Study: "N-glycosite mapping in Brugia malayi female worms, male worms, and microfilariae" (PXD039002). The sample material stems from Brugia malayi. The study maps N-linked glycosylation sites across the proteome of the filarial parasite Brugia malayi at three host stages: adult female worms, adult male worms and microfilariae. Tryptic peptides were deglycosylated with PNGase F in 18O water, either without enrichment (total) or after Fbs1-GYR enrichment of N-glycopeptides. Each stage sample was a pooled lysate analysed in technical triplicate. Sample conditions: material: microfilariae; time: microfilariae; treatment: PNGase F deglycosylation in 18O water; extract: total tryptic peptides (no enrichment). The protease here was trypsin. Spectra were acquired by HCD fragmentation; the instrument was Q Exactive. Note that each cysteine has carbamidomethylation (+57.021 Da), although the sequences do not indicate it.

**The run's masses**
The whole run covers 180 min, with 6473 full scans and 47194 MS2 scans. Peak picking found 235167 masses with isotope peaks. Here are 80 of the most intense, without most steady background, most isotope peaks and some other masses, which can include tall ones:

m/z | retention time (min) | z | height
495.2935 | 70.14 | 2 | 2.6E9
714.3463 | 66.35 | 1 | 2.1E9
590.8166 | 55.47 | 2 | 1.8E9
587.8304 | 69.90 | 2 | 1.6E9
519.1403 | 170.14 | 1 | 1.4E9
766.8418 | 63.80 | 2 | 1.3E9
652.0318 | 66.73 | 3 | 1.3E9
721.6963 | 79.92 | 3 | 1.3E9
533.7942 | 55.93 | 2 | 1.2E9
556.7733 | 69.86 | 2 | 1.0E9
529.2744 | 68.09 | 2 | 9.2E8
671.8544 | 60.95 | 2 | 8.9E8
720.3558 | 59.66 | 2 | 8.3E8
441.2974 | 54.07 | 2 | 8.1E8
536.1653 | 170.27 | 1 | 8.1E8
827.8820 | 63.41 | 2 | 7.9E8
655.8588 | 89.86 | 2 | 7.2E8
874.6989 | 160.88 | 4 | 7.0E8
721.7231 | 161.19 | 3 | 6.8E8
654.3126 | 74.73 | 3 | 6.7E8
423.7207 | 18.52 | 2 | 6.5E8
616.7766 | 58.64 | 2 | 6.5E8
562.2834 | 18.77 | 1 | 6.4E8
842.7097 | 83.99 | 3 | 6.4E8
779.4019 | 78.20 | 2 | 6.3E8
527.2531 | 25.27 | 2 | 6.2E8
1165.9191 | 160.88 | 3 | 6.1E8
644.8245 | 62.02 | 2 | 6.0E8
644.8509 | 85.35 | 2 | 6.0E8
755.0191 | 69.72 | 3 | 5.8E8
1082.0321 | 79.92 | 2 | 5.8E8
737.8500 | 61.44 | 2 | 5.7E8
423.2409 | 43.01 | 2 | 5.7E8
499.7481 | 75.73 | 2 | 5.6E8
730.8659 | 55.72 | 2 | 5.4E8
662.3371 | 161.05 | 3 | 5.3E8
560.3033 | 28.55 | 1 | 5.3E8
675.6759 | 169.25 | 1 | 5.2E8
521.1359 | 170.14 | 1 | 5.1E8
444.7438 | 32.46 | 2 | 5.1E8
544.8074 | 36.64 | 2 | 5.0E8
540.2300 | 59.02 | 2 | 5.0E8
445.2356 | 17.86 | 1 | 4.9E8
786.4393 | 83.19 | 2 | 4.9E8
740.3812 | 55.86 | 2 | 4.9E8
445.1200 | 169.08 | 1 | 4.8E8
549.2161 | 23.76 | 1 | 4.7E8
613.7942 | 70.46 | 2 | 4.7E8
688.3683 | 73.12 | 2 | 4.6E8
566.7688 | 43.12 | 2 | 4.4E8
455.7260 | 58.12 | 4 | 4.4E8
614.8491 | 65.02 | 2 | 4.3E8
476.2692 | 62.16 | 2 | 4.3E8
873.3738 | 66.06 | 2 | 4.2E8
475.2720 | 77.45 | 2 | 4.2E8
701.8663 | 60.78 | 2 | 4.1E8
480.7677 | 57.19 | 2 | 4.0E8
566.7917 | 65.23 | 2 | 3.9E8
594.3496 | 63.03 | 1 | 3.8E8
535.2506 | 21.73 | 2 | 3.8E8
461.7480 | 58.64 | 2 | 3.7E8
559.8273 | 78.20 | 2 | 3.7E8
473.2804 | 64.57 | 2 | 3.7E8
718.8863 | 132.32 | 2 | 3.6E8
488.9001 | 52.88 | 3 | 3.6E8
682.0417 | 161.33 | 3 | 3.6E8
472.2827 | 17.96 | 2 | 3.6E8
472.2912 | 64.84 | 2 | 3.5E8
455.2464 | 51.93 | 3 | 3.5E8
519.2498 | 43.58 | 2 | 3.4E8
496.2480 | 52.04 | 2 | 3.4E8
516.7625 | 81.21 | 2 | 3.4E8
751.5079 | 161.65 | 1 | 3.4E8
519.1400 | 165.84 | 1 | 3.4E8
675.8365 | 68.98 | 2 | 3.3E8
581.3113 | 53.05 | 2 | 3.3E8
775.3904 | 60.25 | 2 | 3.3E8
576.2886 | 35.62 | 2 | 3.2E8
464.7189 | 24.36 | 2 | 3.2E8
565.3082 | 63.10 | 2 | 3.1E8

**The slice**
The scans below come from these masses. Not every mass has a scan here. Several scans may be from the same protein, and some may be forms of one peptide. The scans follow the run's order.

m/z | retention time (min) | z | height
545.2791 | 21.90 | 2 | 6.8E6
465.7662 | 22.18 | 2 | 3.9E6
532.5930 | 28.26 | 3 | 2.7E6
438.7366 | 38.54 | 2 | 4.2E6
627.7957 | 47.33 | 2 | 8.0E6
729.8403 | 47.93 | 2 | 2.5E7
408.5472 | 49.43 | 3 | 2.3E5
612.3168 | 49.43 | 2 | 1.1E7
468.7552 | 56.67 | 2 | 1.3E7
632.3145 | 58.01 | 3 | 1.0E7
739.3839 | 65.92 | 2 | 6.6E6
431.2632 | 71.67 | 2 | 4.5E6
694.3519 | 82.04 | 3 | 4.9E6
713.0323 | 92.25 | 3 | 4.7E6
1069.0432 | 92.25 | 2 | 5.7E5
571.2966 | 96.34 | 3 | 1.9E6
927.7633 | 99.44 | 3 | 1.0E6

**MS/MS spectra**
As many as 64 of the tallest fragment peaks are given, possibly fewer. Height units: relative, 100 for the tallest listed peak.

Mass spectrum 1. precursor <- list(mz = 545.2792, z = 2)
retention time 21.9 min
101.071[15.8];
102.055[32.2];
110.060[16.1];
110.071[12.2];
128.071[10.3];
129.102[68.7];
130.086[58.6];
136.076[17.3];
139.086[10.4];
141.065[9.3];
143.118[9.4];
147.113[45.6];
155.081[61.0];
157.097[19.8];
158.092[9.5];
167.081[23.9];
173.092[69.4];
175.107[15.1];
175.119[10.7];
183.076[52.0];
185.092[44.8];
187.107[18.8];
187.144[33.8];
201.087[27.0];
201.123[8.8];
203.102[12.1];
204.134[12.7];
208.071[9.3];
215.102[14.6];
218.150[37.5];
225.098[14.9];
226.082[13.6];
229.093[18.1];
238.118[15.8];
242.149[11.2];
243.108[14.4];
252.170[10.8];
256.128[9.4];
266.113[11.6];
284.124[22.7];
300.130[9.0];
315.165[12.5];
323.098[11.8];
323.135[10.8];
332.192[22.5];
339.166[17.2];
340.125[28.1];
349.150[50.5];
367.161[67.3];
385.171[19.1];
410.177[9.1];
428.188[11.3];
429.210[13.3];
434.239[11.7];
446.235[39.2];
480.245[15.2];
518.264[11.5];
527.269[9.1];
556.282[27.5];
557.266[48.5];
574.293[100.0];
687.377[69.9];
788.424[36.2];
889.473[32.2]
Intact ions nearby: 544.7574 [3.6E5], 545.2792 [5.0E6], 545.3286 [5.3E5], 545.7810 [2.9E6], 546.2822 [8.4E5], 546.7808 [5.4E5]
Suggested sequence: EATTIQNNAK
Chance of being right: 99%
Protein: BMA-ACIN-1, isoform a (bma-acin-1, A0A1I9G7E2)
Ion assignments:
Imm-Q 101.071
a1 102.055
y1-H2O 129.102
y1-NH3 130.086
y1 147.113
a2 173.092
int(TT-CO) 175.107
b2-H2O 183.076
int(TT-H2O) 185.092
b2 201.087
y2-NH3 201.123
int(TT) 203.102
y2 218.150
int(NN) 229.093
int(IQ) 242.149
int(QN) 243.108
b3-H2O 284.124
int(NNA) 300.130
y3-NH3 315.165
y3 332.192
b4-H2O 385.171
int(QNNA) 428.188
y4-NH3 429.210
y4 446.235
y5-NH3 557.266
y5 574.293
y6 687.377
y7 788.424
y8 889.473

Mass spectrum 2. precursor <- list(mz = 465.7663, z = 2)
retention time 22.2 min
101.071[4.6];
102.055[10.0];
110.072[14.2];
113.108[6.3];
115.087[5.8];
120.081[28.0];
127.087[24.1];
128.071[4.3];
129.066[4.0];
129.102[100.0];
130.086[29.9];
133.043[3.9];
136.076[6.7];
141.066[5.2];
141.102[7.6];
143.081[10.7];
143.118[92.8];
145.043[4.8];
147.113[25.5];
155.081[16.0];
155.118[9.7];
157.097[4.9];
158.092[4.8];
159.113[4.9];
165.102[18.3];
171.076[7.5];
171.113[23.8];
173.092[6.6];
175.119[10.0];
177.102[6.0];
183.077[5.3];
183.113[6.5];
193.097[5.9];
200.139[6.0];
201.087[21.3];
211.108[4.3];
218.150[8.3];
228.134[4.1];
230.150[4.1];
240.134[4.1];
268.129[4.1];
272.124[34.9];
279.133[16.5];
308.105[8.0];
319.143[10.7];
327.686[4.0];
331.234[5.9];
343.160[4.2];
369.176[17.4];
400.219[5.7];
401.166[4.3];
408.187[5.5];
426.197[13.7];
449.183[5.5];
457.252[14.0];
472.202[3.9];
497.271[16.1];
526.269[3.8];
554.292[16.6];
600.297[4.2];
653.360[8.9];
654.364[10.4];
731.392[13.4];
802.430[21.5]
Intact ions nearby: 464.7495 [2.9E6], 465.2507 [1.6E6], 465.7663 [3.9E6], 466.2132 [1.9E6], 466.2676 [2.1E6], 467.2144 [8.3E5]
Suggested sequence: KAAEAELAK
Chance of being right: 99%
Protein: BMA-ACIN-1, isoform a (bma-acin-1, A0A1I9G7E2)
Ion assignments:
Imm-E 102.055
y1-H2O 129.102
y1-NH3 130.086
y1 147.113
b2-NH3 183.113
b2 200.139
y2 218.150
y3 331.234
b4 400.219
p-NH3(2+) 457.252
b6 600.297
y7 731.392
y8 802.430

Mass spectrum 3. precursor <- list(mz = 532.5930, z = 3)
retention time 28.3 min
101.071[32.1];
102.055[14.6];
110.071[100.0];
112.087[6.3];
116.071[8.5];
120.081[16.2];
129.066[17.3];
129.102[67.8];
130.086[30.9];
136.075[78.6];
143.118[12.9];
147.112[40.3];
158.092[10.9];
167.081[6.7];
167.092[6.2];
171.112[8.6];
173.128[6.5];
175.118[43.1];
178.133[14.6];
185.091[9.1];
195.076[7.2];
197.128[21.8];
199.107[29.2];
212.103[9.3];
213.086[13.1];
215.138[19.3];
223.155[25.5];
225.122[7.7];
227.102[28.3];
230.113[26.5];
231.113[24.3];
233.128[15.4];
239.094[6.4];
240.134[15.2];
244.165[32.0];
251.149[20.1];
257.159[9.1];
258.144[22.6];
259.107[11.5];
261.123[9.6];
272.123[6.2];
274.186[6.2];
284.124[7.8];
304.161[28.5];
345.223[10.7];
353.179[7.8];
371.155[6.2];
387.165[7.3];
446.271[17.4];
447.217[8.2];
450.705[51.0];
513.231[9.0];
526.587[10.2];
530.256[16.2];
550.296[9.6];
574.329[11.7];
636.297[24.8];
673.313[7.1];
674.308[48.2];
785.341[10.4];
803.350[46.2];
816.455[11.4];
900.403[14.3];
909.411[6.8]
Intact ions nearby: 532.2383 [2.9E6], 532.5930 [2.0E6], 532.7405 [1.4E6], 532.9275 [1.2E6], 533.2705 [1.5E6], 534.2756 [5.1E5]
Suggested sequence: HLLADHSQSEETTK
Chance of being right: 90%
Protein: BMA-ACIN-1, isoform a (bma-acin-1, A0A1I9G7E2)
Ion assignments:
Imm-Q 101.071
Imm-E 102.055
Imm-H 110.071
y2-NH3(2+) 116.071
y1-H2O 129.102
y1-NH3 130.086
y1 147.112
a2 223.155
y4-NH3(2+) 231.113
b2 251.149
p-H2O(3+) 526.587
b5 550.296
y12(2+) 673.313
y8 909.411
Probably mixed in: YPEGSPEER, 2+, precursor 532.24. Ions: y1 175.118, b2 261.123, y2 304.161, y4 530.256, y6 674.308, y7 803.350, y8 900.403

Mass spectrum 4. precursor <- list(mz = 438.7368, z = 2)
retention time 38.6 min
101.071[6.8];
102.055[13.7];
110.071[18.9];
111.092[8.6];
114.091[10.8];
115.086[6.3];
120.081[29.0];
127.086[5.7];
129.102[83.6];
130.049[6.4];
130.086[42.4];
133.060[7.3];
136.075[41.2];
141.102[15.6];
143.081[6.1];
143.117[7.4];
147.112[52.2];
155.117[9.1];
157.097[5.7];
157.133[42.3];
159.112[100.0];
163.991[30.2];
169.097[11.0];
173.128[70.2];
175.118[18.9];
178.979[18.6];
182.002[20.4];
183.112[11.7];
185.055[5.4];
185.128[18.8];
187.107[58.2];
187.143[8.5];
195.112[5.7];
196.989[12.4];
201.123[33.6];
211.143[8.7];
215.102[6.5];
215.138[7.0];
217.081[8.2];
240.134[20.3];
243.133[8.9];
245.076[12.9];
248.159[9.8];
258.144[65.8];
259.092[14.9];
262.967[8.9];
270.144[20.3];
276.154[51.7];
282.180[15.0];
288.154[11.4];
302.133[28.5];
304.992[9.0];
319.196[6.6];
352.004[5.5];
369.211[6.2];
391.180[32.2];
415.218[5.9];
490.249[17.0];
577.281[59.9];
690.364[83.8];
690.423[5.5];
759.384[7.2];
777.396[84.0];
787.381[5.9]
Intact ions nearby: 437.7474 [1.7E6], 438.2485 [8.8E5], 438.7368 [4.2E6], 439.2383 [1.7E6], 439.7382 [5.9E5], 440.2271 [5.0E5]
Suggested sequence: VSLSVDEK
Chance of being right: 99%
Protein: BMA-ACIN-1, isoform a (bma-acin-1, A0A1I9G7E2)
Ion assignments:
Imm-E 102.055
y1-H2O 129.102
y1-NH3 130.086
y1 147.112
a2 159.112
b2-H2O 169.097
int(SL-CO) 173.128
int(SL-H2O) 183.112
b2 187.107
int(SL) 201.123
int(VD) 215.102
int(DE-CO) 217.081
int(DE) 245.076
y2-H2O 258.144
int(SLS-H2O) 270.144
y2 276.154
b3-H2O 282.180
int(SLS) 288.154
int(SVD) 302.133
b4-H2O 369.211
y3 391.180
int(LSVD) 415.218
y4 490.249
y5 577.281
y6 690.364
y7-H2O 759.384
y7 777.396

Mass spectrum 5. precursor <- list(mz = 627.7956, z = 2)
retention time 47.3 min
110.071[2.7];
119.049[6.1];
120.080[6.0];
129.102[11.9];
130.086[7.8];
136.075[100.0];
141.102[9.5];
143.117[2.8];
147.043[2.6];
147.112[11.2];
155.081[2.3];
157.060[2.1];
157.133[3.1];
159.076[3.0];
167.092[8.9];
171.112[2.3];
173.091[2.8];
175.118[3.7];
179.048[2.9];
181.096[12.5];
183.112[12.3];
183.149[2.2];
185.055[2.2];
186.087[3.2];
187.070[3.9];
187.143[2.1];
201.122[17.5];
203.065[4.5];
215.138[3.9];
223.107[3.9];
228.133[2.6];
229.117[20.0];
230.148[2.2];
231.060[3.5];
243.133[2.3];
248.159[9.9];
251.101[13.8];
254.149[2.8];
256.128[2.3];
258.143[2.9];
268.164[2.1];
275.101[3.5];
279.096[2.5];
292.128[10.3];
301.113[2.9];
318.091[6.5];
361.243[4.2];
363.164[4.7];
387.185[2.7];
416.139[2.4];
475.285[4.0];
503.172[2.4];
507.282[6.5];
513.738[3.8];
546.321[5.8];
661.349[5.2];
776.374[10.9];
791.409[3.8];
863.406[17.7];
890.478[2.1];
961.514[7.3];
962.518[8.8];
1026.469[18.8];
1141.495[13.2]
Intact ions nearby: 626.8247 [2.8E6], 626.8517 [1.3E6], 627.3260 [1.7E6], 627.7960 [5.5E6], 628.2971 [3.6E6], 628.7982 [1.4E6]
Suggested sequence: IDYSDDANLTK
Chance of being right: 99%
Protein: BMA-ACIN-1, isoform a (bma-acin-1, A0A1I9G7E2)
Ion assignments:
y1-H2O 129.102
y1-NH3 130.086
Imm-Y 136.075
y1 147.112
int(DA-CO) 159.076
int(SD-H2O) 185.055
int(AN) 186.087
int(DA) 187.070
int(LT-CO) 187.143
a2 201.122
int(SD) 203.065
int(LT) 215.138
int(YS-CO) 223.107
int(NL) 228.133
b2 229.117
y2-H2O 230.148
int(DD) 231.060
y2 248.159
int(YS) 251.101
int(DY) 279.096
int(DAN) 301.113
int(SDD) 318.091
y3 361.243
int(DDAN) 416.139
y4 475.285
y9(2+) 513.738
y5 546.321
y6 661.349
y7 776.374
y8 863.406
y9 1026.469
y10 1141.495

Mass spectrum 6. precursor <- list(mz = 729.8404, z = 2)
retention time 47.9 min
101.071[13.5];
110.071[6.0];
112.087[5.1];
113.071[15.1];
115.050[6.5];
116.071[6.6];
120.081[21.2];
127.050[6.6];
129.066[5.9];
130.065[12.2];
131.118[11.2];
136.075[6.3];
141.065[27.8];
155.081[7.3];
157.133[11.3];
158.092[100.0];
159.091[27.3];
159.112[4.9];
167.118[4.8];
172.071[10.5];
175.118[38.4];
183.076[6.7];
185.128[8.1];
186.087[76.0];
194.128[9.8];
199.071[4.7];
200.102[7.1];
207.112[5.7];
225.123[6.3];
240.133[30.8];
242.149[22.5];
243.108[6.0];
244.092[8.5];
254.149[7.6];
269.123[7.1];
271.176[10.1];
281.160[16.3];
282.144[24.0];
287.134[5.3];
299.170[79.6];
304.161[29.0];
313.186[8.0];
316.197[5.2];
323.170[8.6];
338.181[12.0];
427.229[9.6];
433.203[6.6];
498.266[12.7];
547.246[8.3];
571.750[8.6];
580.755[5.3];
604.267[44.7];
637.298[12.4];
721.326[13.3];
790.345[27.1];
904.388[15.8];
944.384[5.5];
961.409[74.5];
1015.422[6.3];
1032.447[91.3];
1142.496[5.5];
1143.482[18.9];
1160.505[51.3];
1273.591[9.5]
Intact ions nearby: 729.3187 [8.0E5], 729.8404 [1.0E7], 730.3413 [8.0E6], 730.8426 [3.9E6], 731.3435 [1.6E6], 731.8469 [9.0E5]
Suggested sequence: NALQAGNWGNEER
Chance of being right: 99%
Protein: Galectin (bma-lec-1, A0A0K0JMF7)
Ion assignments:
Imm-Q 101.071
Imm-R-NH3 112.087
int(AG) 129.066
int(AL-CO) 157.133
a2 158.092
Imm-W 159.091
int(GN) 172.071
y1 175.118
int(AL) 185.128
b2 186.087
int(QA) 200.102
int(LQ) 242.149
int(AGN) 243.108
int(NE) 244.092
a3 271.176
b3-H2O 281.160
b3-NH3 282.144
y2-NH3 287.134
b3 299.170
y2 304.161
int(ALQ) 313.186
b4 427.229
y3 433.203
b5 498.266
y4 547.246
y10-H2O(2+) 571.750
y10(2+) 580.755
y5 604.267
y11(2+) 637.298
p-NH3(2+) 721.326
y6 790.345
y7 904.388
y8-NH3 944.384
y8 961.409
y9-NH3 1015.422
y9 1032.447
y10-H2O 1142.496
y10-NH3 1143.482
y10 1160.505
y11 1273.591

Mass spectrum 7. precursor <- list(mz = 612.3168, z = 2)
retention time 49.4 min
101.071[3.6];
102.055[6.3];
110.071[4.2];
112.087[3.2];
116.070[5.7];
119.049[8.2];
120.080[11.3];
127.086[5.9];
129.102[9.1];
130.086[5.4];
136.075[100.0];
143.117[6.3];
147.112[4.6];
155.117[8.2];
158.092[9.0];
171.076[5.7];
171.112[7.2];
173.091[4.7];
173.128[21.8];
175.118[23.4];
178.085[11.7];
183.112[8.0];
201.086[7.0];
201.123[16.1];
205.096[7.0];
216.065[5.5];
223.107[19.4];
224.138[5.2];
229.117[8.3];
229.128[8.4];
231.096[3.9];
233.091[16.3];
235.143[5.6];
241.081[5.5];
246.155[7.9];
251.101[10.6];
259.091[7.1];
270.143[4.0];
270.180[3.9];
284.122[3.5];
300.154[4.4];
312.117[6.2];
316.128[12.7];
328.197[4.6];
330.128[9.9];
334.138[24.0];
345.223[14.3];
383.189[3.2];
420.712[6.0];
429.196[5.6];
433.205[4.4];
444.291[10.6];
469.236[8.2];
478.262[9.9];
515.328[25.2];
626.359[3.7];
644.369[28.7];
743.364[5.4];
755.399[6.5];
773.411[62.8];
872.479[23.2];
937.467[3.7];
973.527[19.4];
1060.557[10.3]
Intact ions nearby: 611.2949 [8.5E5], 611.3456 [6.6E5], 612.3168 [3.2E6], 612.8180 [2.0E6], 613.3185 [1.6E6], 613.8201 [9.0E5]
Suggested sequence: YSTVEEAVVAR
Chance of being right: 99%
Protein: BMA-ACIN-1, isoform a (bma-acin-1, A0A1I9G7E2)
Ion assignments:
Imm-E 102.055
Imm-R-NH3 112.087
Imm-Y 136.075
int(AV-CO) 143.117
y1-NH3 158.092
int(AV) 171.112
int(EA-CO) 173.091
int(TV-CO) 173.128
y1 175.118
int(TV-H2O) 183.112
int(EA) 201.086
int(TV) 201.123
a2 223.107
int(VE) 229.117
y2-NH3 229.128
int(EE-CO) 231.096
b2-H2O 233.091
int(EE-H2O) 241.081
y2 246.155
b2 251.101
int(EE) 259.091
int(AVV) 270.180
int(EAV) 300.154
int(EEA-H2O) 312.117
y3-NH3 328.197
int(EEA) 330.128
b3-H2O 334.138
y3 345.223
int(VEEA) 429.196
b4-H2O 433.205
y4 444.291
y9-H2O(2+) 478.262
y5 515.328
y6-H2O 626.359
y6 644.369
y7-H2O 755.399
y7 773.411
y8 872.479
y9 973.527
y10 1060.557

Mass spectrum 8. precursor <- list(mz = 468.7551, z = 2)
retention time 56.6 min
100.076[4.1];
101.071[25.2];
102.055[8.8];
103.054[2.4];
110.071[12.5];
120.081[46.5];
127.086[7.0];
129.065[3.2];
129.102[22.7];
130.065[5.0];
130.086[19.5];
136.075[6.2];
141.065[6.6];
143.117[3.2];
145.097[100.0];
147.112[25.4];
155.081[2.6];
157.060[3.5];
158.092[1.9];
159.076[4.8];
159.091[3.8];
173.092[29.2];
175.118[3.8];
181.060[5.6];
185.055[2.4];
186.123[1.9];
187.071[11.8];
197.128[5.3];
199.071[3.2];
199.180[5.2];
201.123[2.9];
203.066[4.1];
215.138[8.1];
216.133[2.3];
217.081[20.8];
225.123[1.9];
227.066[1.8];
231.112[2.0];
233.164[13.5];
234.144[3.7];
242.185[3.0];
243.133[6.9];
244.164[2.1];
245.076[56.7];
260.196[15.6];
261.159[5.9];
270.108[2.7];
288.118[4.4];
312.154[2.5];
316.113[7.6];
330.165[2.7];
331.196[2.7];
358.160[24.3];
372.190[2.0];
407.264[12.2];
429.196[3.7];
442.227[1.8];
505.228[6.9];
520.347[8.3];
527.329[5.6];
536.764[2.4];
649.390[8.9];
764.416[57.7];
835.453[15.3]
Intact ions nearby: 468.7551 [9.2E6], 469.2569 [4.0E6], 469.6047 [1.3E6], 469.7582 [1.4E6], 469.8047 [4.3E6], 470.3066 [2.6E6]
Suggested sequence: TADELFLK
Chance of being right: 99%
Protein: BMA-ACIN-1, isoform a (bma-acin-1, A0A1I9G7E2)
Ion assignments:
Imm-E 102.055
Imm-F 120.081
y1-H2O 129.102
y1-NH3 130.086
a2 145.097
y1 147.112
b2-H2O 155.081
int(AD-CO) 159.076
b2 173.092
int(AD) 187.071
int(EL-CO) 215.138
int(DE-CO) 217.081
int(EL-H2O) 225.123
int(DE-H2O) 227.066
int(LF-CO) 233.164
y2-H2O 242.185
int(EL) 243.133
int(DE) 245.076
y2 260.196
int(LF) 261.159
b3-H2O 270.108
b3 288.118
int(ADE) 316.113
int(DEL) 358.160
y3 407.264
int(ADEL) 429.196
int(DELF) 505.228
y4 520.347
y5 649.390
y6 764.416
y7 835.453

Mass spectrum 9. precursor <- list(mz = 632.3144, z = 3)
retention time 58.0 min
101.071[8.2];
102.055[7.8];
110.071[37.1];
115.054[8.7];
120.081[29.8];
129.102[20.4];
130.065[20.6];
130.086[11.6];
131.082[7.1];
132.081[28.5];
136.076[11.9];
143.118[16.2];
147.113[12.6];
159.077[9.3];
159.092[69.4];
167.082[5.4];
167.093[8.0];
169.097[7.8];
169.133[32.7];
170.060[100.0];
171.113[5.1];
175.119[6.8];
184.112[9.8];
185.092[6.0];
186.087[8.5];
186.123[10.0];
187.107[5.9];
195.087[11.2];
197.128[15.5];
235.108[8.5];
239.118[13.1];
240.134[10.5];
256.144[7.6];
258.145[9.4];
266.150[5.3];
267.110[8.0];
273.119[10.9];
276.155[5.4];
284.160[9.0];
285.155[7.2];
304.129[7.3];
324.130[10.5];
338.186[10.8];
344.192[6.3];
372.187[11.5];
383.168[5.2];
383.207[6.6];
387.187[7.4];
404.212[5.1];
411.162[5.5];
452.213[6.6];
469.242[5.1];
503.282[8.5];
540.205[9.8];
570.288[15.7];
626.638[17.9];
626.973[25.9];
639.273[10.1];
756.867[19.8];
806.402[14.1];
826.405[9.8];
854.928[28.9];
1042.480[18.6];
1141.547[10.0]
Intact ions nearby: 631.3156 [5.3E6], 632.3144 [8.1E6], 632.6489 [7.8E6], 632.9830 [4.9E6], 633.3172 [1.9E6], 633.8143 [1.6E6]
Suggested sequence: WPVSANVVSEGHEVQEK
Chance of being right: 99%
Protein: BMA-ACIN-1, isoform a (bma-acin-1, A0A1I9G7E2)
Ion assignments:
Imm-Q 101.071
Imm-E 102.055
Imm-H 110.071
y1-H2O 129.102
y1-NH3 130.086
y1 147.113
Imm-W 159.092
a2 256.144
y2-H2O 258.145
int(PVS-H2O) 266.150
int(SAN) 273.119
y2 276.155
int(PVS) 284.160
int(ANV) 285.155
int(EGH) 324.130
int(VSAN) 372.187
b3 383.207
y3-NH3 387.187
y3 404.212
int(SEGH) 411.162
int(PVSAN) 469.242
y4 503.282
y16(3+) 570.288
p-NH3(3+) 626.638
p-NH3(3+) isotope 626.973
y14(2+) 756.867
y15(2+) 806.402
y7 826.405
y16(2+) 854.928
y9 1042.480
y10 1141.547

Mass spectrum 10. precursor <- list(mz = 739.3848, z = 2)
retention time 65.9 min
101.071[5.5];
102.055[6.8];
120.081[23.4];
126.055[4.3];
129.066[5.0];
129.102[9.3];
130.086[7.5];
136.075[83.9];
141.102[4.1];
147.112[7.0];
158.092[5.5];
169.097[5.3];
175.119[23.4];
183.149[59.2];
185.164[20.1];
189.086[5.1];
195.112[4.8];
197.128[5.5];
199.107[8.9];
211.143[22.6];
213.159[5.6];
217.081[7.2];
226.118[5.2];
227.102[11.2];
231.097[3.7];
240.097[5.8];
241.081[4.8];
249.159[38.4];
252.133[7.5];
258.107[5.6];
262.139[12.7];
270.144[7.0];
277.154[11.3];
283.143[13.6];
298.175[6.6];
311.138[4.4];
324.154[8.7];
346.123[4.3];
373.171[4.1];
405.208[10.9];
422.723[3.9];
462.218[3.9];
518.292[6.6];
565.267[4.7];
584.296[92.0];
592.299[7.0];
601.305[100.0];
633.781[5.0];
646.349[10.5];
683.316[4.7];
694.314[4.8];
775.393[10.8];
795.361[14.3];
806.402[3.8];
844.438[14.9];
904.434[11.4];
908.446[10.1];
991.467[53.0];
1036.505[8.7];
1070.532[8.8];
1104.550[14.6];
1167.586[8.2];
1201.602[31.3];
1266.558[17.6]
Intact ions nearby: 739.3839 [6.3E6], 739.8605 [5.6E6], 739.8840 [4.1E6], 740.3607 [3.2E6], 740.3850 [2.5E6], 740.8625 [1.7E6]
Suggested sequence: YLPLSEEQITER
Chance of being right: 90%
Protein: BMA-ACIN-1, isoform a (bma-acin-1, A0A1I9G7E2)
Ion assignments:
Imm-Q 101.071
Imm-E 102.055
Imm-Y 136.075
y1-NH3 158.092
y1 175.119
int(LP-CO) 183.149
int(SE-CO) 189.086
int(LP) 211.143
int(SE) 217.081
int(TE) 231.097
int(EQ-H2O) 240.097
a2 249.159
int(EQ) 258.107
b2 277.154
int(PLS) 298.175
int(SEE) 346.123
y3 405.208
y4 518.292
y10-H2O(2+) 592.299
y10(2+) 601.305
y5 646.349
y6 775.393
y7 904.434
y8 991.467
y9 1104.550
y10 1201.602

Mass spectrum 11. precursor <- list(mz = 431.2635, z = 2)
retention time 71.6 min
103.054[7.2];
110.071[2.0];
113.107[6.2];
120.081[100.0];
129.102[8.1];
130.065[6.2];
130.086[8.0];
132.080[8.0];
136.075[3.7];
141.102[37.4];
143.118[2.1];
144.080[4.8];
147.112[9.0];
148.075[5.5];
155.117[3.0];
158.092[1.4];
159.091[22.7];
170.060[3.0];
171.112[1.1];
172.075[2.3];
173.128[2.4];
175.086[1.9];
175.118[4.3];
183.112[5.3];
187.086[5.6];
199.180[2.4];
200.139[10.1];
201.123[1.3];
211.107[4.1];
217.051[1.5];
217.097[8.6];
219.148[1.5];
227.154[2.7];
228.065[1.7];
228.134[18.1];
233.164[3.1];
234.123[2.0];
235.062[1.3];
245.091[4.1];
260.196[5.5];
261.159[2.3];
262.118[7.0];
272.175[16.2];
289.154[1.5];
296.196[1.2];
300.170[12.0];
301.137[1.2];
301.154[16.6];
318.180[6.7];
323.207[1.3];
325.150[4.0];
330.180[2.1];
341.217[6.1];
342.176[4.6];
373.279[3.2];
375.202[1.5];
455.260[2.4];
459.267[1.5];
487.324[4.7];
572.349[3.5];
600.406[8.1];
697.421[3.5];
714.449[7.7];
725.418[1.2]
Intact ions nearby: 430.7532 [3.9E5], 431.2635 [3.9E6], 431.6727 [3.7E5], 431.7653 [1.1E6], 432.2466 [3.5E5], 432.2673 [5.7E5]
Suggested sequence: FNINLLK
Chance of being right: 99%
Protein: Galectin (bma-lec-1, A0A0K0JMF7)
Ion assignments:
Imm-F 120.081
y1-H2O 129.102
y1-NH3 130.086
y1 147.112
a2 234.123
b2-NH3 245.091
y2 260.196
b2 262.118
int(INL) 341.217
int(NIN) 342.176
y3 373.279
b3 375.202
int(NINL) 455.260
y4 487.324
y5 600.406
y6-NH3 697.421
y6 714.449

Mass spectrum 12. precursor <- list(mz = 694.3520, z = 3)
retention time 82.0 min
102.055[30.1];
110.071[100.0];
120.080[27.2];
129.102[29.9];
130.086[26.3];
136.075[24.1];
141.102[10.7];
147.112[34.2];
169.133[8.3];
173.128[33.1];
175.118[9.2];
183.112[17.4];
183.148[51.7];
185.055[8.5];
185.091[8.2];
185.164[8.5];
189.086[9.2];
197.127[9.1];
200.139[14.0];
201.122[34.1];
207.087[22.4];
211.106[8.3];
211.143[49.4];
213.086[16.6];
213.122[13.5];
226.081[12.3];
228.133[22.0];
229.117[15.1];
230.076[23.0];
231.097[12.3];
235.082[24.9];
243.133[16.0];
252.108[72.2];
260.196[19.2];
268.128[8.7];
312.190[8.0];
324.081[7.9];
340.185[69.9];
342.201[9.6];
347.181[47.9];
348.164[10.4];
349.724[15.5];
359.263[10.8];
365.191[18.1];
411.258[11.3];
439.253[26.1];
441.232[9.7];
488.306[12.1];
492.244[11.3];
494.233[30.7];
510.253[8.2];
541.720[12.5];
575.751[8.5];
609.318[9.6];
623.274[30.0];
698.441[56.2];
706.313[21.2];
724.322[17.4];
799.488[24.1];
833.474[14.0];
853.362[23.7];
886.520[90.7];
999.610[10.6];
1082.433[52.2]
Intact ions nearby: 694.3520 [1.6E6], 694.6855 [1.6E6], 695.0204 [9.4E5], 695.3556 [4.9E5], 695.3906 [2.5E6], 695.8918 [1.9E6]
Suggested sequence: HNLEETENDISTPLEVLK
Chance of being right: 99%
Protein: BMA-ACIN-1, isoform a (bma-acin-1, A0A1I9G7E2)
Ion assignments:
Imm-E 102.055
Imm-H 110.071
y1-H2O 129.102
y1-NH3 130.086
y1 147.112
int(IS-CO) 173.128
int(IS-H2O) 183.112
int(PL-CO) 183.148
int(ST) 189.086
int(NL-CO) 200.139
int(IS) 201.122
int(PL) 211.143
int(ET-H2O) 213.086
int(NL) 228.133
int(DI) 229.117
int(ND) 230.076
int(ET) 231.097
b2-NH3 235.082
int(LE) 243.133
b2 252.108
y2 260.196
int(TPL) 312.190
int(PLE) 340.185
int(LEV) 342.201
b3-H2O 347.181
b3-NH3 348.164
y6(2+) 349.724
y3 359.263
b3 365.191
int(PLEV) 439.253
int(TPLE) 441.232
y4 488.306
b4 494.233
b9(2+) 541.720
b5 623.274
y6 698.441
b6-H2O 706.313
b6 724.322
y7 799.488
b7 853.362
y8 886.520
y9 999.610
b9 1082.433

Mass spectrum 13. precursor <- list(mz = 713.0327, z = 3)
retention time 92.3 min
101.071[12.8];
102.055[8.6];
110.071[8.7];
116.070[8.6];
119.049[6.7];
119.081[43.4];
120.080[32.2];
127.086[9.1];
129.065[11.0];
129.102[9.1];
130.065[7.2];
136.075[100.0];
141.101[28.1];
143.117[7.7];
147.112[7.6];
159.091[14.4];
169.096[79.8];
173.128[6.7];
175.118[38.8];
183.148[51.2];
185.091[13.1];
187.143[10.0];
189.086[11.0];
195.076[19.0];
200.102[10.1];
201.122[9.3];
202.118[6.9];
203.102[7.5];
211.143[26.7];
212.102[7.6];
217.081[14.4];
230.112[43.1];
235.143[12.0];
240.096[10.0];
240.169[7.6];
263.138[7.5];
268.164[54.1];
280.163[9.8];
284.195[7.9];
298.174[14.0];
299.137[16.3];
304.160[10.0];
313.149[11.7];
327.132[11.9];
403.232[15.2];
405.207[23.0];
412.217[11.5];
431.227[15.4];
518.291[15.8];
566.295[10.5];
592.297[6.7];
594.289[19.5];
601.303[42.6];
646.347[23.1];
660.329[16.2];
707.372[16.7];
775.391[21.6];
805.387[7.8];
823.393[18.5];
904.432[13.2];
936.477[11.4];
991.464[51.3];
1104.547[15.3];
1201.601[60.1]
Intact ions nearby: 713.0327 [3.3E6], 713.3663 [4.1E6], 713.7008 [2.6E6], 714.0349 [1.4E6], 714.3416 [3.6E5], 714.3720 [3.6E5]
Compared with scan 10, this peptide measures about 659.32 Da heavier. The peaks in common include scan 10's y4, y5, y6, y7, y8, y9, y10 and y10(2+). Shifted by that mass: that scan's b2 to 936.477 (b8 here).
Suggested sequence: TQPAVYYLPLSEEQITER
Chance of being right: 99%
Protein: BMA-ACIN-1, isoform a (bma-acin-1, A0A1I9G7E2)
Ion assignments:
Imm-Q 101.071
Imm-E 102.055
Imm-Y 136.075
int(PA-CO) 141.101
int(PA) 169.096
int(LS-CO) 173.128
y1 175.118
int(LP-CO) 183.148
int(SE-CO) 189.086
int(LS) 201.122
a2 202.118
int(LP) 211.143
b2-H2O 212.102
int(SE) 217.081
b2 230.112
int(VY-CO) 235.143
int(VY) 263.138
int(PAV) 268.164
int(PLS-H2O) 280.163
int(PLS) 298.174
int(YY-CO) 299.137
y2 304.160
int(YY) 327.132
y3 405.207
int(PAVY) 431.227
y4 518.291
y10-H2O(2+) 592.297
int(PAVYY) 594.289
y10(2+) 601.303
y5 646.347
b6 660.329
int(PAVYYL) 707.372
y6 775.391
b7-H2O 805.387
b7 823.393
y7 904.432
b8 936.477
y8 991.464
y9 1104.547
y10 1201.601

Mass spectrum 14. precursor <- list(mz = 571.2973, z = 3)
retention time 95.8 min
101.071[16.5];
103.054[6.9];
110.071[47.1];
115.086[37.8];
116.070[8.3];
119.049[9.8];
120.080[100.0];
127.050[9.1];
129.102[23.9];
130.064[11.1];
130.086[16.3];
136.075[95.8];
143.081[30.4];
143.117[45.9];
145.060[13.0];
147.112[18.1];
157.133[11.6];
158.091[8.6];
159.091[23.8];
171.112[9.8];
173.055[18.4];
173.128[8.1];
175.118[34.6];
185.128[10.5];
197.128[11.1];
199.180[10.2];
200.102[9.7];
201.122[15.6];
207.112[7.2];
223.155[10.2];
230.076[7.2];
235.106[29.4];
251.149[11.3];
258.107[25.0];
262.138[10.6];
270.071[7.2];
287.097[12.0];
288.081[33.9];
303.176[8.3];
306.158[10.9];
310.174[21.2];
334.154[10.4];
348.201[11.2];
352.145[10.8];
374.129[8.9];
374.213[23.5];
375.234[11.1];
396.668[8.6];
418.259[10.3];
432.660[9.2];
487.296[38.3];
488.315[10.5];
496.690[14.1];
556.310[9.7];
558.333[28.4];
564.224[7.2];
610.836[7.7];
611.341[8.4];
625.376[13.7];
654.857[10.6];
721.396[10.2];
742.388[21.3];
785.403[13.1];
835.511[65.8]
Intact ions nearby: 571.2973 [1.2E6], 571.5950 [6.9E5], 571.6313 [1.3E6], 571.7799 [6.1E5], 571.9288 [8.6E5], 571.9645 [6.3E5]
Suggested sequence: AADFSGNDVPLHISIR
Chance of being right: 99%
Protein: Galectin (bma-lec-1, A0A0K0JMF7)
Ion assignments:
Imm-H 110.071
a2 115.086
Imm-F 120.080
b2 143.081
y1-NH3 158.091
y1 175.118
b3 258.107
int(GND) 287.097
int(PLH) 348.201
int(SGND) 374.129
y3 375.234
y7(2+) 418.259
y4 488.315
y11(2+) 610.836
y11(2+) isotope 611.341
y5 625.376
y14(2+) 785.403
y7 835.511

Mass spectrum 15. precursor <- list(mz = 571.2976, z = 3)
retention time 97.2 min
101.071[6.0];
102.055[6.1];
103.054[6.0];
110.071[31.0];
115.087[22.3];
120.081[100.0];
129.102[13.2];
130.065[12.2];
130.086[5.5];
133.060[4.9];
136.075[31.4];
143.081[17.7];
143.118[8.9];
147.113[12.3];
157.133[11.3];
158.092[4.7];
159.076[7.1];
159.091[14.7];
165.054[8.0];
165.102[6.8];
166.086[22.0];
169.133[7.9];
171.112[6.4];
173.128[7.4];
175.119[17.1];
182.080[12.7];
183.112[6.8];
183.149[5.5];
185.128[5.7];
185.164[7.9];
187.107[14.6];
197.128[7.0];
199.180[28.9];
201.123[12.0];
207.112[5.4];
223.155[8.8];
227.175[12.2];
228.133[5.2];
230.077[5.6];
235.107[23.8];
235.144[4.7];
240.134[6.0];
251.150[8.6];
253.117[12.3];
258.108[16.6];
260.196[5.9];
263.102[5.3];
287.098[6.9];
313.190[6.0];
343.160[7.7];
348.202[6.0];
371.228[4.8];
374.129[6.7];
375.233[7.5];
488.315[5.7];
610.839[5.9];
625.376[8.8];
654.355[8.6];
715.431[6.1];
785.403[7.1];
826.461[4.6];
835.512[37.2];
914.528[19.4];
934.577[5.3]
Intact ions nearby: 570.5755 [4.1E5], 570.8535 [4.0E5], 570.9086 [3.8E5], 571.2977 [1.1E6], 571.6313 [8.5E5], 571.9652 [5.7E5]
Same precursor as scan 14. Shared peaks include scan 14's b3, y1, y3, y4, y5, y7, y11(2+) and y14(2+).
Suggested sequence: AADFSGNDVPLHISIR
Chance of being right: 99%
Protein: Galectin (bma-lec-1, A0A0K0JMF7)
Ion assignments:
Imm-H 110.071
a2 115.087
Imm-F 120.081
b2 143.081
y1-NH3 158.092
y1 175.119
b3 258.108
int(GND) 287.098
y5(2+) 313.190
int(PLH) 348.202
int(SGND) 374.129
y3 375.233
y4 488.315
y11(2+) 610.839
y5 625.376
y12(2+) 654.355
y14(2+) 785.403
y7 835.512
y8 934.577

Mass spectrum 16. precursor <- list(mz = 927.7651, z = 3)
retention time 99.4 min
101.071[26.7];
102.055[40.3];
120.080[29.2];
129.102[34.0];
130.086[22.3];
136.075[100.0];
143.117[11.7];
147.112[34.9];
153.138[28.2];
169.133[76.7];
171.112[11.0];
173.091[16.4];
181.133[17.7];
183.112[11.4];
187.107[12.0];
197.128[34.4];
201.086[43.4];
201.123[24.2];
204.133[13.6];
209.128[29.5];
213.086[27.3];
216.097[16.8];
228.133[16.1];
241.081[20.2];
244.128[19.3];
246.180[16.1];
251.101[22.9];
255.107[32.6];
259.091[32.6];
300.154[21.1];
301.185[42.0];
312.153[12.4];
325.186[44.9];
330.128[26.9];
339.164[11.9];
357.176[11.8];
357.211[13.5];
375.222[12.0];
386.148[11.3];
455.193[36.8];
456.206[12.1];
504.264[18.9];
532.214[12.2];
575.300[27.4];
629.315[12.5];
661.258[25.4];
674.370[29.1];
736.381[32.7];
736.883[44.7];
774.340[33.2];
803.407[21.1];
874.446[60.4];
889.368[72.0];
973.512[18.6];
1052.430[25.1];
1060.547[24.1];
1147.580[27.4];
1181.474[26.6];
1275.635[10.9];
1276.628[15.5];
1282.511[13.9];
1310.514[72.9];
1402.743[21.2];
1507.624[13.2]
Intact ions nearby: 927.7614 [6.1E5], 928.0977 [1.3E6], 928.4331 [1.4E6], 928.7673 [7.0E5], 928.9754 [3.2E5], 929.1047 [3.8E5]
Suggested sequence: DRMEELDYEEPVQSSVAEVAEEVK
Chance of being right: 99%
Protein: BMA-ACIN-1, isoform a (bma-acin-1, A0A1I9G7E2)
Ion assignments:
Imm-Q 101.071
Imm-E 102.055
y1-H2O 129.102
y1-NH3 130.086
Imm-Y 136.075
int(VA-CO) 143.117
y1 147.112
int(PV-CO) 169.133
int(VA) 171.112
int(AE-CO) 173.091
int(SV) 187.107
int(PV) 197.128
int(AE) 201.086
int(QS) 216.097
int(VQ) 228.133
int(EE-H2O) 241.081
y2 246.180
b2-NH3 255.107
int(EE) 259.091
int(VAE) 300.154
int(PVQ) 325.186
int(AEE) 330.128
y3-H2O 357.211
y3 375.222
b3-NH3 386.148
y4 504.264
b4 532.214
y5 575.300
y12-H2O(2+) 629.315
b5 661.258
y6 674.370
y14(2+) 736.381
y14(2+) isotope 736.883
b6 774.340
y7 803.407
y8 874.446
b7 889.368
y9 973.512
b8 1052.430
y10 1060.547
y11 1147.580
b9 1181.474
y12 1275.635
y12 isotope 1276.628
a10 1282.511
b10 1310.514

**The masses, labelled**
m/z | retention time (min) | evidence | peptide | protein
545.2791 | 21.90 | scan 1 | EATTIQNNAK | bma-acin-1
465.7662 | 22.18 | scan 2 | KAAEAELAK | bma-acin-1
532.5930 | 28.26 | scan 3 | HLLADHSQSEETTK | bma-acin-1
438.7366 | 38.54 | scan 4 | VSLSVDEK | bma-acin-1
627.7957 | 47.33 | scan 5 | IDYSDDANLTK | bma-acin-1
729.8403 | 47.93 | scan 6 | NALQAGNWGNEER | bma-lec-1
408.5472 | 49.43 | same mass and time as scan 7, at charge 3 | YSTVEEAVVAR | bma-acin-1
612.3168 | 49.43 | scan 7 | YSTVEEAVVAR | bma-acin-1
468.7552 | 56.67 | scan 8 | TADELFLK | bma-acin-1
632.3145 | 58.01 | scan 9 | WPVSANVVSEGHEVQEK | bma-acin-1
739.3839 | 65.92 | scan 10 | YLPLSEEQITER | bma-acin-1
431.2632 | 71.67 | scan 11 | FNINLLK | bma-lec-1
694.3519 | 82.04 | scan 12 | HNLEETENDISTPLEVLK | bma-acin-1
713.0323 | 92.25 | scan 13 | TQPAVYYLPLSEEQITER | bma-acin-1
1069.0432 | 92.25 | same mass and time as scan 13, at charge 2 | TQPAVYYLPLSEEQITER | bma-acin-1
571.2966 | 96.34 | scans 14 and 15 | AADFSGNDVPLHISIR | bma-lec-1
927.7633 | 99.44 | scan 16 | DRMEELDYEEPVQSSVAEVAEEVK | bma-acin-1

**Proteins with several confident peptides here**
- Scans 1, 2, 3, 4, 5, 7, 8, 9, 10, 12, 13 and 16: 12 peptides of BMA-ACIN-1, isoform a (bma-acin-1, A0A1I9G7E2). These scans cover residues 167-184, 230-246, 316-325, 385-408, 516-526, 544-568, 587-594, 671-678, 681-698 and 702-710 of its 778 residues.
- Scans 6, 11, 14 and 15: 3 peptides of Galectin (bma-lec-1, A0A0K0JMF7). These scans cover residues 46-61, 177-183 and 204-216 of its 277 residues.